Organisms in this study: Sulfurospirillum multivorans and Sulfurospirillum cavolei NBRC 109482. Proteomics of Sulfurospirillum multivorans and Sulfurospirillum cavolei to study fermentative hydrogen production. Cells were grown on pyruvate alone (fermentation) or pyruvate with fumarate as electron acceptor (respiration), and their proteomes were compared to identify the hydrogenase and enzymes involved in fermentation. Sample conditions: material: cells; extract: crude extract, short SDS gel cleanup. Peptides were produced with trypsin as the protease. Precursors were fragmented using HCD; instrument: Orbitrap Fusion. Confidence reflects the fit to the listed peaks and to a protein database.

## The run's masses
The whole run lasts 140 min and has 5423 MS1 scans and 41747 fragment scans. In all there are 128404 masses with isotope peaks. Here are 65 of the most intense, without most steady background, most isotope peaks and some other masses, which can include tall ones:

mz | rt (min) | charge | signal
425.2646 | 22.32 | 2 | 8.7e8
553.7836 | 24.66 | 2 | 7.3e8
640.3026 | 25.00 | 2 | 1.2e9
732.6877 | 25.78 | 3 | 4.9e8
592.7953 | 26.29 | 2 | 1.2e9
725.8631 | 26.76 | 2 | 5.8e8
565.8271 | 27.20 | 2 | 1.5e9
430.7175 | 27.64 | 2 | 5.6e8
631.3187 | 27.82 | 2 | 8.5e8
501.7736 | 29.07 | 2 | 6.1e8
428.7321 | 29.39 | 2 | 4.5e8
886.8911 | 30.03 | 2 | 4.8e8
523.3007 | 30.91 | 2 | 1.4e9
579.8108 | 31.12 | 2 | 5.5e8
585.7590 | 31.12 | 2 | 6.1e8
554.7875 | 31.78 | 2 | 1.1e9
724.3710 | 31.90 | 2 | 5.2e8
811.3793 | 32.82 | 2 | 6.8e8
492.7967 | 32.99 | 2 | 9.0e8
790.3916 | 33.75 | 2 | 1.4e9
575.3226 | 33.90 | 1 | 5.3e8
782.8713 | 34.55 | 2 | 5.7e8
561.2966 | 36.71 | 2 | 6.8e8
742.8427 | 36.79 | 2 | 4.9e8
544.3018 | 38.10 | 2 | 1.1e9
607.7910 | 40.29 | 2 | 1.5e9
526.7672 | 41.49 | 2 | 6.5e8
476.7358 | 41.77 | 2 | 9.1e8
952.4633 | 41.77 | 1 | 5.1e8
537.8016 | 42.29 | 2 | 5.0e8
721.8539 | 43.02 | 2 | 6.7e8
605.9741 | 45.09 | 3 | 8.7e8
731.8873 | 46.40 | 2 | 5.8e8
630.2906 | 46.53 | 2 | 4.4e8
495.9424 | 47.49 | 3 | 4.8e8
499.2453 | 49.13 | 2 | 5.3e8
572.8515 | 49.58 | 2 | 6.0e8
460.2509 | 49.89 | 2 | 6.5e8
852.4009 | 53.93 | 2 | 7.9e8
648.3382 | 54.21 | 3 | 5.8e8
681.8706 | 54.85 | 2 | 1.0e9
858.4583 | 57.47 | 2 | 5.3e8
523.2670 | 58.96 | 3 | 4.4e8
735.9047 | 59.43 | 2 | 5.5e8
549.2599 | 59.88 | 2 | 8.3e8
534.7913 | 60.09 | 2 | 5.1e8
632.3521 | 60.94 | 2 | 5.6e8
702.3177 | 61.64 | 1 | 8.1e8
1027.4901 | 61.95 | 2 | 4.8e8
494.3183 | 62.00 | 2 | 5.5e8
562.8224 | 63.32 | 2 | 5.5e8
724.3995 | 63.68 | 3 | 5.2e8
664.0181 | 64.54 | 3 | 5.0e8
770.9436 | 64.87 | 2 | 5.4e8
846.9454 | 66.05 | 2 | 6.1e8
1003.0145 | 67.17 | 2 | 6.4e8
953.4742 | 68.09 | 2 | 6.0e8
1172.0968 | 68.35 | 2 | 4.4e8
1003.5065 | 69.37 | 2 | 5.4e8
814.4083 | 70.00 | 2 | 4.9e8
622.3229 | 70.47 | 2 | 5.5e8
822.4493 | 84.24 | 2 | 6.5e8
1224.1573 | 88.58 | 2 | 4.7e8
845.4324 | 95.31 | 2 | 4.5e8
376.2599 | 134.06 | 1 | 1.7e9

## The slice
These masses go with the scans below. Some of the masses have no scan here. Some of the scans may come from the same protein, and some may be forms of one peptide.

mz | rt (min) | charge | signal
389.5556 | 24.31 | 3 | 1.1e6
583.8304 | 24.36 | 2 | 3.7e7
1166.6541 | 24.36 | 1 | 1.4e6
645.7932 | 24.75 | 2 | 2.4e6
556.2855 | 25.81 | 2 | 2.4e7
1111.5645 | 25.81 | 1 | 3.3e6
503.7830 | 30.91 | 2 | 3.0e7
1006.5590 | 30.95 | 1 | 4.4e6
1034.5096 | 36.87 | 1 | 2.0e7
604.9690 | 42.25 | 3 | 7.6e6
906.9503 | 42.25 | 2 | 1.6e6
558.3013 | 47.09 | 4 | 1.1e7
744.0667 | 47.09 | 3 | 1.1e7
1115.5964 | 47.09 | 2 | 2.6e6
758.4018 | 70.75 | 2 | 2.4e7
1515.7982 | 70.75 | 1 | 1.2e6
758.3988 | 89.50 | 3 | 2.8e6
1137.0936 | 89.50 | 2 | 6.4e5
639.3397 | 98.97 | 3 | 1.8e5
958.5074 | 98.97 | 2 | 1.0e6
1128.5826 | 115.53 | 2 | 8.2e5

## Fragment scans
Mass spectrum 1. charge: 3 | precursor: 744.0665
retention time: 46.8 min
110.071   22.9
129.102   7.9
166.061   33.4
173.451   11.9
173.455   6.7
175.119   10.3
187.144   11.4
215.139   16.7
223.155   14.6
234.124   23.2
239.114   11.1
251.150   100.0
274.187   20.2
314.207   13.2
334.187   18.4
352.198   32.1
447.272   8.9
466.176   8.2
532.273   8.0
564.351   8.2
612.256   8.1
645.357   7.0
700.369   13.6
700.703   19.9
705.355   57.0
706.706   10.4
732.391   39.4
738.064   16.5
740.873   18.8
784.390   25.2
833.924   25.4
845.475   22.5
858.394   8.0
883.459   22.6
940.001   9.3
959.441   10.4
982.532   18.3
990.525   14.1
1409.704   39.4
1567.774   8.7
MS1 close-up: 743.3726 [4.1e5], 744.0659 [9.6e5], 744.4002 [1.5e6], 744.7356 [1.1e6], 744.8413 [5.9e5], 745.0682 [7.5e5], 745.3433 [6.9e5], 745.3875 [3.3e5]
Proposed sequence: IHTIVVSAPSNEHLSIEEVR (99%)
Identified fragments: 110.071 = immonium H, 175.119 = y1, 187.144 = int(TI-CO), 215.139 = int(TI), 223.155 = a2, 239.114 = int(HT), 251.150 = b2, 274.187 = y2, 314.207 = int(TIV), 334.187 = b3-H2O, 352.198 = b3, 447.272 = b4-H2O, 532.273 = y4, 564.351 = b5, 645.357 = y5, 705.355 = y12^2, 732.391 = y6, 738.064 = prec-H2O^3, 740.873 = y13^2, 784.390 = y14^2, 833.924 = y15^2, 845.475 = y7, 883.459 = y16^2, 940.001 = y17^2, 982.532 = y8, 990.525 = y18^2, 1409.704 = y12, 1567.774 = y14

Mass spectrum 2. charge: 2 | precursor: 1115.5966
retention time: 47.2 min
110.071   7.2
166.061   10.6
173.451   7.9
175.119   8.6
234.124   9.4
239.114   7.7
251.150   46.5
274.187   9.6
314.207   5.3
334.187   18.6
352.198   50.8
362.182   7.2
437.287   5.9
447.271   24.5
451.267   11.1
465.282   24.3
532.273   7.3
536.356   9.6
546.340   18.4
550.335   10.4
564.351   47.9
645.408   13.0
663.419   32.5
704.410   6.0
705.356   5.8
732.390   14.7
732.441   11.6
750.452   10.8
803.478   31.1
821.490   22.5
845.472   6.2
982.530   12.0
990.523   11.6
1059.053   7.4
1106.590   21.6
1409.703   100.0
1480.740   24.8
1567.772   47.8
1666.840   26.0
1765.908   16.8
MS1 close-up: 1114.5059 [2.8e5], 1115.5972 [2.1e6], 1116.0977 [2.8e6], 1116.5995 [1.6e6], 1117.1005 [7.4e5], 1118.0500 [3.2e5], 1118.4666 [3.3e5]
Same neutral mass as scan 1, at another charge and at about the same time. The peaks in common include that scan's y4, y6, y7, y8, y12, y12^2, y14 and y18^2.
Proposed sequence: IHTIVVSAPSNEHLSIEEVR (99%)
Identified fragments: 110.071 = immonium H, 175.119 = y1, 239.114 = int(HT), 251.150 = b2, 274.187 = y2, 314.207 = int(TIV), 334.187 = b3-H2O, 352.198 = b3, 437.287 = a4, 447.271 = b4-H2O, 451.267 = int(HTIV), 465.282 = b4, 532.273 = y4, 536.356 = a5, 546.340 = b5-H2O, 564.351 = b5, 645.408 = b6-H2O, 663.419 = b6, 705.356 = y12^2, 732.390 = y6, 732.441 = b7-H2O, 750.452 = b7, 803.478 = b8-H2O, 821.490 = b8, 845.472 = y7, 982.530 = y8, 990.523 = y18^2, 1059.053 = y19^2, 1106.590 = prec-H2O^2, 1409.703 = y12, 1480.740 = y13, 1567.772 = y14, 1666.840 = y15, 1765.908 = y16

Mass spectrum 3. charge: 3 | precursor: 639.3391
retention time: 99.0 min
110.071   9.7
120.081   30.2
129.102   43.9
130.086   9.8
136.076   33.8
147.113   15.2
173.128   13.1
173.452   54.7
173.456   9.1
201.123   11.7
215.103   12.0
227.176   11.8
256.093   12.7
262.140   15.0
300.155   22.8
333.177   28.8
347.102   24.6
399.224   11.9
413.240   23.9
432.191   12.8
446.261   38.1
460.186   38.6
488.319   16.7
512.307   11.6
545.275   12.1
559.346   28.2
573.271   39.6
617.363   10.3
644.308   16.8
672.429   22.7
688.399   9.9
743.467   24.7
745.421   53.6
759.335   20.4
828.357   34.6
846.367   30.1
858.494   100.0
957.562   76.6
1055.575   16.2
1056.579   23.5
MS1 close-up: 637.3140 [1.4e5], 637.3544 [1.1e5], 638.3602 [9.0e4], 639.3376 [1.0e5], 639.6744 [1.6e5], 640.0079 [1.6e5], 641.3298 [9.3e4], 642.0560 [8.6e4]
Proposed sequence: C(cam)ADIIADSIVDALIIADK (99%)
Identified fragments: 129.102 = y1-H2O, 130.086 = y1-NH3, 147.113 = y1, 173.128 = int(SI-CO), 201.123 = int(SI), 215.103 = int(VD), 227.176 = int(II), 262.140 = y2, 300.155 = int(ADI), 333.177 = y3, 347.102 = b3, 399.224 = int(IVDA), 413.240 = int(ADII), 432.191 = a4, 446.261 = y4, 460.186 = b4, 545.275 = a5, 559.346 = y5, 573.271 = b5, 644.308 = b6, 672.429 = y6, 743.467 = y7, 759.335 = b7, 828.357 = b8-H2O, 846.367 = b8, 858.494 = y8, 957.562 = y9

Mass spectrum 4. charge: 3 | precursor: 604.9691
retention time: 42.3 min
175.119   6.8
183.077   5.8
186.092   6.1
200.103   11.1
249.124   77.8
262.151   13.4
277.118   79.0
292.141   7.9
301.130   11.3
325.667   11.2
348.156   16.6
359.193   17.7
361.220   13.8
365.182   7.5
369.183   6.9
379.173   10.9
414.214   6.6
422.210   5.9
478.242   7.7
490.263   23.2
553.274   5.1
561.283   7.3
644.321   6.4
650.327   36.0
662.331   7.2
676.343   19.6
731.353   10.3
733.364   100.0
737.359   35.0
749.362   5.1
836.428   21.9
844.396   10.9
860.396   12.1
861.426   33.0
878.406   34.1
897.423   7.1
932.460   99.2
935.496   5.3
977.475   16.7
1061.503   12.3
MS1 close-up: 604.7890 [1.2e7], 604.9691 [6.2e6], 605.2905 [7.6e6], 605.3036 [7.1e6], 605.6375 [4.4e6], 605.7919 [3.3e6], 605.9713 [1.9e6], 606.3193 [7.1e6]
Proposed sequence: HYLFTSEVVSPGHPDK (99%)
Identified fragments: 292.141 = int(PGH), 301.130 = b2, 325.667 = y6^2, 359.193 = y3, 369.183 = y7^2, 379.173 = int(SPGH), 414.214 = b3, 478.242 = y4-H2O, 553.274 = y5, 561.283 = b4, 644.321 = b5-H2O, 650.327 = y6, 662.331 = b5, 731.353 = b6-H2O, 737.359 = y7, 749.362 = b6, 836.428 = y8, 860.396 = b7-H2O, 878.406 = b7, 935.496 = y9, 977.475 = b8
Probably co-isolated: FEAQGWEVSR (2+, m/z 604.79): 175.119 = y1, 262.151 = y2, 277.118 = b2, 348.156 = b3, 361.220 = y3, 490.263 = y4, 676.343 = y5, 733.364 = y6, 861.426 = y7, 932.460 = y8, 1061.503 = y9

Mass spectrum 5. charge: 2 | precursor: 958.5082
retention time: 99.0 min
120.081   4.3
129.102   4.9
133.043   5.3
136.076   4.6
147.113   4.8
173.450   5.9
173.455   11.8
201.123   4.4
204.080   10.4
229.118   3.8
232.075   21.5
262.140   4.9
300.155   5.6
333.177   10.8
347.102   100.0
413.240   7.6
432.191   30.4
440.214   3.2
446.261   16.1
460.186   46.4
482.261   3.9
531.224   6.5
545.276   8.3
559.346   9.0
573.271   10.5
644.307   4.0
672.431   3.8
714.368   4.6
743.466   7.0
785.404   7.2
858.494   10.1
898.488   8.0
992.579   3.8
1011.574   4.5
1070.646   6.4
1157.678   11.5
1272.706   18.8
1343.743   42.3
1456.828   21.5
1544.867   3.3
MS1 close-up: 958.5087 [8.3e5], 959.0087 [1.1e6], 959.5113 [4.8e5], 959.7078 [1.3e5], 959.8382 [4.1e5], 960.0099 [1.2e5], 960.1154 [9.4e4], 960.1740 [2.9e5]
Same neutral mass as scan 3, at another charge and at about the same time. The peaks in common include that scan's y1, y2, y3, y4, y5, y6, y7 and y8.
Proposed sequence: C(cam)ADIIADSIVDALIIADK (99%)
Identified fragments: 129.102 = y1-H2O, 133.043 = a1, 147.113 = y1, 201.123 = int(SI), 204.080 = a2, 229.118 = int(DI), 232.075 = b2, 262.140 = y2, 300.155 = int(ADI), 333.177 = y3, 347.102 = b3, 413.240 = int(ADII), 432.191 = a4, 446.261 = y4, 460.186 = b4, 545.276 = a5, 559.346 = y5, 573.271 = b5, 644.307 = b6, 672.431 = y6, 743.466 = y7, 858.494 = y8, 1070.646 = y10, 1157.678 = y11, 1272.706 = y12, 1343.743 = y13, 1456.828 = y14

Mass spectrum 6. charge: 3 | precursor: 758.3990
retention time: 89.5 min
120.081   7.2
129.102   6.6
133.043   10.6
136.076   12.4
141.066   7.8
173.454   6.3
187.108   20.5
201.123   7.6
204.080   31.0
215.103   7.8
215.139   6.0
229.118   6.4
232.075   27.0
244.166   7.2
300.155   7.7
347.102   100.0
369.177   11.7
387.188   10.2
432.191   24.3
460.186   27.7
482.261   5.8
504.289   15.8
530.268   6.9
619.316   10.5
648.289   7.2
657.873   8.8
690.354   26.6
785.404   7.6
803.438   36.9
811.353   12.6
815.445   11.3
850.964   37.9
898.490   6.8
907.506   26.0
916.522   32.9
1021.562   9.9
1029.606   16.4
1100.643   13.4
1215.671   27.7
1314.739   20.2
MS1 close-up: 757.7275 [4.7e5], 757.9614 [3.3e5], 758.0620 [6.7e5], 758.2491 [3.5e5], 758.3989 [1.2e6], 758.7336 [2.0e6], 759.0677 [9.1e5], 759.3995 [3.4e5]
Relative to scan 5, this peptide measures about 357.17 Da heavier. The peaks in common include that scan's b2, b3 and b4. Shifted by that mass: that scan's y1 to 504.289 (y4 here), y2 to 619.316 (y5 here), y3 to 690.354 (y6 here), y4 to 803.438 (y7 here), y5 to 916.522 (y8 here).
Proposed sequence: C(cam)ADIIADSIVDALIIADKNSR (99%)
Identified fragments: 133.043 = a1, 187.108 = int(VD-CO), 201.123 = int(SI), 204.080 = a2, 215.103 = int(VD), 229.118 = int(DI), 232.075 = b2, 300.155 = int(ADI), 347.102 = b3, 387.188 = int(IADS), 432.191 = a4, 460.186 = b4, 504.289 = y4, 619.316 = y5, 657.873 = y12^2, 690.354 = y6, 803.438 = y7, 815.445 = y15^2, 850.964 = y16^2, 907.506 = y17^2, 916.522 = y8, 1021.562 = y19^2, 1029.606 = y9, 1100.643 = y10, 1215.671 = y11, 1314.739 = y12

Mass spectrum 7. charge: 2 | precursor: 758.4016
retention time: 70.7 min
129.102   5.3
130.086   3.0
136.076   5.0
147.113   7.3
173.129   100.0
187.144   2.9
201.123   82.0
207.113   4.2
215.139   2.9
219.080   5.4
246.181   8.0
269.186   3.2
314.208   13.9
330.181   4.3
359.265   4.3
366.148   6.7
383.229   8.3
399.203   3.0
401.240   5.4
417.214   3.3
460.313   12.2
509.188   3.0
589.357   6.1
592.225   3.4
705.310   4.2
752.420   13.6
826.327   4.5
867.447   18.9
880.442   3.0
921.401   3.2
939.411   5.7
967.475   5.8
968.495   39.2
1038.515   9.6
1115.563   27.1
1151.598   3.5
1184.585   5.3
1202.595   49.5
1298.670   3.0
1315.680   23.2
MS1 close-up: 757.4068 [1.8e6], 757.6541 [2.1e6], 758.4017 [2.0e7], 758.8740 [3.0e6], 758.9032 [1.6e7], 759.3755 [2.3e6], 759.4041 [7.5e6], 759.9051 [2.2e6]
Proposed sequence: SILSFTDYETIVK (99%)
Identified fragments: 129.102 = y1-H2O, 130.086 = y1-NH3, 136.076 = immonium Y, 147.113 = y1, 173.129 = a2, 187.144 = int(TI-CO), 201.123 = b2, 215.139 = int(TI), 246.181 = y2, 314.208 = b3, 359.265 = y3, 383.229 = b4-H2O, 401.240 = b4, 460.313 = y4, 509.188 = int(TDYE), 589.357 = y5, 752.420 = y6, 867.447 = y7, 968.495 = y8, 1115.563 = y9, 1184.585 = y10-H2O, 1202.595 = y10, 1315.680 = y11

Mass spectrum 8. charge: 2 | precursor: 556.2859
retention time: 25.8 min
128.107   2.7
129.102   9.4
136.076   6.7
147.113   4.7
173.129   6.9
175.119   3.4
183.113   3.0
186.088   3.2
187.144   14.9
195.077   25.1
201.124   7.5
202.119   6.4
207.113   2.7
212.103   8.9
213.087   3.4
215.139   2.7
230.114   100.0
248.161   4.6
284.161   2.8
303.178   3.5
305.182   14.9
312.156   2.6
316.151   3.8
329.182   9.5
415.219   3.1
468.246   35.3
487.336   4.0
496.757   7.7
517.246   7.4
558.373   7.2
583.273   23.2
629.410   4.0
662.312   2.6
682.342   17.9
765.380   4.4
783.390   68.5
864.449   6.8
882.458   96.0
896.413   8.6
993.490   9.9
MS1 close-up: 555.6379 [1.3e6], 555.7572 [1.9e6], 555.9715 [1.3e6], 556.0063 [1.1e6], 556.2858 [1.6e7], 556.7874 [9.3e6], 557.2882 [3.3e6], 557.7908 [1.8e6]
Proposed sequence: TQVTVDYGTK (99%)
Identified fragments: 129.102 = y1-H2O, 136.076 = immonium Y, 147.113 = y1, 173.129 = int(VT-CO), 183.113 = int(VT-H2O), 201.124 = int(VT), 202.119 = a2, 212.103 = b2-H2O, 213.087 = b2-NH3, 230.114 = b2, 248.161 = y2, 305.182 = y3, 312.156 = b3-NH3, 316.151 = int(TVD), 329.182 = b3, 415.219 = int(VTVD), 468.246 = y4, 496.757 = y9-H2O^2, 583.273 = y5, 682.342 = y6, 765.380 = y7-H2O, 783.390 = y7, 864.449 = y8-H2O, 882.458 = y8, 993.490 = y9-NH3

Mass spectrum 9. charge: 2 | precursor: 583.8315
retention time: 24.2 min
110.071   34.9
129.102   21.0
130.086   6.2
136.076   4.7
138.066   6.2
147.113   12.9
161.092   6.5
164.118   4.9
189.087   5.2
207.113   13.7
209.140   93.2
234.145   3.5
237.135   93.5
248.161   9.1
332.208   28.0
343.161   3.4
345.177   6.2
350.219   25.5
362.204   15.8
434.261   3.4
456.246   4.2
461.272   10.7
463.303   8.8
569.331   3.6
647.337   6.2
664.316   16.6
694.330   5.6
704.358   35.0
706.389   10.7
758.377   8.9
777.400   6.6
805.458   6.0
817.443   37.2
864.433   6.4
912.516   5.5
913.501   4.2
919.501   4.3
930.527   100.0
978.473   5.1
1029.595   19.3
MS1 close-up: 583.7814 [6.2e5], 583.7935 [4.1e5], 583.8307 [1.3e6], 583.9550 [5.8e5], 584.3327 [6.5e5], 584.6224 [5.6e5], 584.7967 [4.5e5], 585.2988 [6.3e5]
Proposed sequence: HVIIGGEVNTK (99%)
Identified fragments: 110.071 = immonium H, 129.102 = y1-H2O, 130.086 = y1-NH3, 147.113 = y1, 209.140 = a2, 237.135 = b2, 248.161 = y2, 332.208 = b3-H2O, 343.161 = int(EVN), 345.177 = y3-NH3, 350.219 = b3, 362.204 = y3, 461.272 = y4, 463.303 = b4, 647.337 = y6, 704.358 = y7, 706.389 = b7, 805.458 = b8, 817.443 = y8, 912.516 = y9-H2O, 913.501 = y9-NH3, 919.501 = b9, 930.527 = y9, 1029.595 = y10

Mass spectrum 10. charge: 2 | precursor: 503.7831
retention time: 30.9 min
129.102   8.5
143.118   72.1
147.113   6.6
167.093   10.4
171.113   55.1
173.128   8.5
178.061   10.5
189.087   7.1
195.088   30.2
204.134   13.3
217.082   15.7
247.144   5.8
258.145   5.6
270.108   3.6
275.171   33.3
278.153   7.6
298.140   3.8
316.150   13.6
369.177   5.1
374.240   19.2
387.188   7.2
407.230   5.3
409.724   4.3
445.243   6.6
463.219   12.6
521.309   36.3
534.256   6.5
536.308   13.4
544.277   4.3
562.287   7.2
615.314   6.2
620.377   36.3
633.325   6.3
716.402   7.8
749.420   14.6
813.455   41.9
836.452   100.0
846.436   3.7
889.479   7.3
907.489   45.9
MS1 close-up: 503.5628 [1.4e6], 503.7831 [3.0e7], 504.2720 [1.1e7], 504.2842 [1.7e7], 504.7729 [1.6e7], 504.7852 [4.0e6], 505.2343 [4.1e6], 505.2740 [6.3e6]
Proposed sequence: VASEVFVAGK (99%)
Identified fragments: 129.102 = y1-H2O, 143.118 = a2, 147.113 = y1, 171.113 = b2, 189.087 = int(SE-CO), 204.134 = y2, 217.082 = int(SE), 247.144 = int(VF), 258.145 = b3, 275.171 = y3, 298.140 = int(SEV-H2O), 316.150 = int(SEV), 369.177 = b4-H2O, 374.240 = y4, 387.188 = b4, 409.724 = y8-H2O^2, 445.243 = y9-H2O^2, 463.219 = int(SEVF), 521.309 = y5, 615.314 = b6-H2O, 620.377 = y6, 633.325 = b6, 749.420 = y7, 836.452 = y8, 889.479 = y9-H2O, 907.489 = y9

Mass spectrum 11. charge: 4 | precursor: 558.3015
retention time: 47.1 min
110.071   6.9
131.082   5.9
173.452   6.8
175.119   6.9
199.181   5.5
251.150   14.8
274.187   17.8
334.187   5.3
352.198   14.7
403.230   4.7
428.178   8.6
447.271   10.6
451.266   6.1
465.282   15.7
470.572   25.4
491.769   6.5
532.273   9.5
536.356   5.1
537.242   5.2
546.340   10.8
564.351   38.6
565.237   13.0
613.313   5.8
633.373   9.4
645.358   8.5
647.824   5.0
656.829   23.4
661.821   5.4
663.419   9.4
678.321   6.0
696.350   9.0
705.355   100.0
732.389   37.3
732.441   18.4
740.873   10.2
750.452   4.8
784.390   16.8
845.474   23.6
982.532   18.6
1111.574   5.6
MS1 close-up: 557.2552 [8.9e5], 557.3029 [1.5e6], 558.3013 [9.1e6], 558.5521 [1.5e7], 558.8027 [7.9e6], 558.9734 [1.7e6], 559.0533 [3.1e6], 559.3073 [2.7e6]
Same neutral mass as scan 1, at another charge and at about the same time. Recurring here: scan 1's y4, y5, y6, y7, y8, y12^2, y13^2 and y14^2.
Proposed sequence: IHTIVVSAPSNEHLSIEEVR (99%)
Identified fragments: 110.071 = immonium H, 175.119 = y1, 251.150 = b2, 274.187 = y2, 334.187 = b3-H2O, 352.198 = b3, 403.230 = y3, 428.178 = int(PSNE), 447.271 = b4-H2O, 451.266 = int(HTIV), 465.282 = b4, 470.572 = y12^3, 491.769 = y8^2, 532.273 = y4, 536.356 = a5, 546.340 = b5-H2O, 564.351 = b5, 565.237 = int(PSNEH), 613.313 = y10^2, 645.358 = y5, 647.824 = y11-H2O^2, 656.829 = y11^2, 663.419 = b6, 678.321 = int(PSNEHL), 696.350 = y12-H2O^2, 705.355 = y12^2, 732.389 = y6, 732.441 = b7-H2O, 740.873 = y13^2, 750.452 = b7, 784.390 = y14^2, 845.474 = y7, 982.532 = y8, 1111.574 = y9

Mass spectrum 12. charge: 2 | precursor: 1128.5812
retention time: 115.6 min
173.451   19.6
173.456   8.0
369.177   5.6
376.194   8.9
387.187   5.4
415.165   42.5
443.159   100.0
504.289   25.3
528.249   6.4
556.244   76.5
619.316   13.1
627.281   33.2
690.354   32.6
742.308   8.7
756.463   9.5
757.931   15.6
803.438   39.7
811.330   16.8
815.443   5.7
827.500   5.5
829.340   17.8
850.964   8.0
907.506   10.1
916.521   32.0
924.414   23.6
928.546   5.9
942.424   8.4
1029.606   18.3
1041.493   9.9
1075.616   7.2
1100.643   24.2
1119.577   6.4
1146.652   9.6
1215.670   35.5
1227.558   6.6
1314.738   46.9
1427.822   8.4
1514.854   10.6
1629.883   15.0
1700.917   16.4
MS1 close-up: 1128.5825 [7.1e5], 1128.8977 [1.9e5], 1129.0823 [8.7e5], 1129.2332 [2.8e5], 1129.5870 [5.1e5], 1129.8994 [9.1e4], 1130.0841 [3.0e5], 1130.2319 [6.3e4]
Relative to scan 6, this peptide measures about 17.03 Da lighter. Shared peaks include scan 6's y8, y9, y10, y11, y12, y15^2, y16^2 and y17^2. Moved by the same mass: that scan's b4 to 443.159.
Proposed sequence: C(pyrocam)ADIIADSIVDALIIADKNSR (70%) or none of these (30%)
Identified fragments: 376.194 = y3, 387.187 = int(IADS), 415.165 = a4, 443.159 = b4, 504.289 = y4, 528.249 = a5, 556.244 = b5, 619.316 = y5, 627.281 = b6, 690.354 = y6, 742.308 = b7, 757.931 = y14^2, 803.438 = y7, 811.330 = b8-H2O, 815.443 = y15^2, 829.340 = b8, 850.964 = y16^2, 907.506 = y17^2, 916.521 = y8, 924.414 = b9-H2O, 942.424 = b9, 1029.606 = y9, 1041.493 = b10, 1100.643 = y10, 1119.577 = prec-H2O^2, 1215.670 = y11, 1227.558 = b12, 1314.738 = y12, 1427.822 = y13, 1514.854 = y14, 1629.883 = y15, 1700.917 = y16

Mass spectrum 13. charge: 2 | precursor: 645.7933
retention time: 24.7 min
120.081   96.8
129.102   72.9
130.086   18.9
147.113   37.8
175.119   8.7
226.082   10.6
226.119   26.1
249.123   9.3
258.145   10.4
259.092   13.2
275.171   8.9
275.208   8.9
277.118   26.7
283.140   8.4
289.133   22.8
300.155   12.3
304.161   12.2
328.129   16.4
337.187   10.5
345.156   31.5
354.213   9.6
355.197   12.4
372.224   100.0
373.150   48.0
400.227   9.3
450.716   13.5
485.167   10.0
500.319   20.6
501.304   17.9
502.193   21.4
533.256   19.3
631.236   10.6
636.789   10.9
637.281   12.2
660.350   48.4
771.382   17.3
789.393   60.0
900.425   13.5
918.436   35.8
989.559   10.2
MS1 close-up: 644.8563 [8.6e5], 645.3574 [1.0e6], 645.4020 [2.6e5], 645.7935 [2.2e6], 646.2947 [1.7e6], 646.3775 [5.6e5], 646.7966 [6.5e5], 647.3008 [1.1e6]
Proposed sequence: (pyro)-QNFEEC(cam)KPQK (99%)
Identified fragments: 120.081 = immonium F, 129.102 = y1-H2O, 130.086 = y1-NH3, 147.113 = y1, 226.082 = b2, 226.119 = int(PQ), 249.123 = int(FE-CO), 258.145 = y2-NH3, 259.092 = int(EE), 275.171 = y2, 277.118 = int(FE), 289.133 = int(C(cam)K), 345.156 = a3, 354.213 = y3-H2O, 355.197 = y3-NH3, 372.224 = y3, 373.150 = b3, 450.716 = y7-H2O^2, 485.167 = b4-NH3, 500.319 = y4, 502.193 = b4, 533.256 = y8^2, 631.236 = b5, 636.789 = prec-H2O^2, 637.281 = prec-NH3^2, 660.350 = y5, 771.382 = y6-H2O, 789.393 = y6, 900.425 = y7-H2O, 918.436 = y7

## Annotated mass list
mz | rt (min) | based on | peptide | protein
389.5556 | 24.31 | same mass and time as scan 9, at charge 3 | HVIIGGEVNTK | metK
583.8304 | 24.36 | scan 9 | HVIIGGEVNTK | metK
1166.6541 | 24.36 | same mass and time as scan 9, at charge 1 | HVIIGGEVNTK | metK
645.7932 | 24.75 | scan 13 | (pyro)-QNFEEC(cam)KPQK | metK
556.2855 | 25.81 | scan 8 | TQVTVDYGTK | metK
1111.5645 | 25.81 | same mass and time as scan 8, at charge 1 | TQVTVDYGTK | metK
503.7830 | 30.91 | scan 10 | VASEVFVAGK | metK
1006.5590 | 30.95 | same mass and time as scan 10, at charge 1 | VASEVFVAGK | metK
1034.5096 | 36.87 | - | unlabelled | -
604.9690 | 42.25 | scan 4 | HYLFTSEVVSPGHPDK | metK
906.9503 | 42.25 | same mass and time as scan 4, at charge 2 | HYLFTSEVVSPGHPDK | metK
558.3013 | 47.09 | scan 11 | IHTIVVSAPSNEHLSIEEVR | metK
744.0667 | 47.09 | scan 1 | IHTIVVSAPSNEHLSIEEVR | metK
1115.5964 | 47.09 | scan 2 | IHTIVVSAPSNEHLSIEEVR | metK
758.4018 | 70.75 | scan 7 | SILSFTDYETIVK | metK
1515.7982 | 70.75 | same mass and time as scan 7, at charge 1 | SILSFTDYETIVK | metK
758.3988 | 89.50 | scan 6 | C(cam)ADIIADSIVDALIIADKNSR | metK
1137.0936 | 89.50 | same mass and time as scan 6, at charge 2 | C(cam)ADIIADSIVDALIIADKNSR | metK
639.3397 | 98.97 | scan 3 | C(cam)ADIIADSIVDALIIADK | metK
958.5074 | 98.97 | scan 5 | C(cam)ADIIADSIVDALIIADK | metK
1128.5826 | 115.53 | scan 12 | C(pyrocam)ADIIADSIVDALIIADKNSR (uncertain) | metK, if the peptide is right

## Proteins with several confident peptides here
- Scans 1, 2, 3, 4, 5, 6, 7, 8, 9, 10, 11 and 13: 9 peptides of Methionine adenosyltransferase (metK, A0AA86E0B5). These scans cover residues 6-76 and 176-215 of its 404 residues. Scan 12 may belong here too.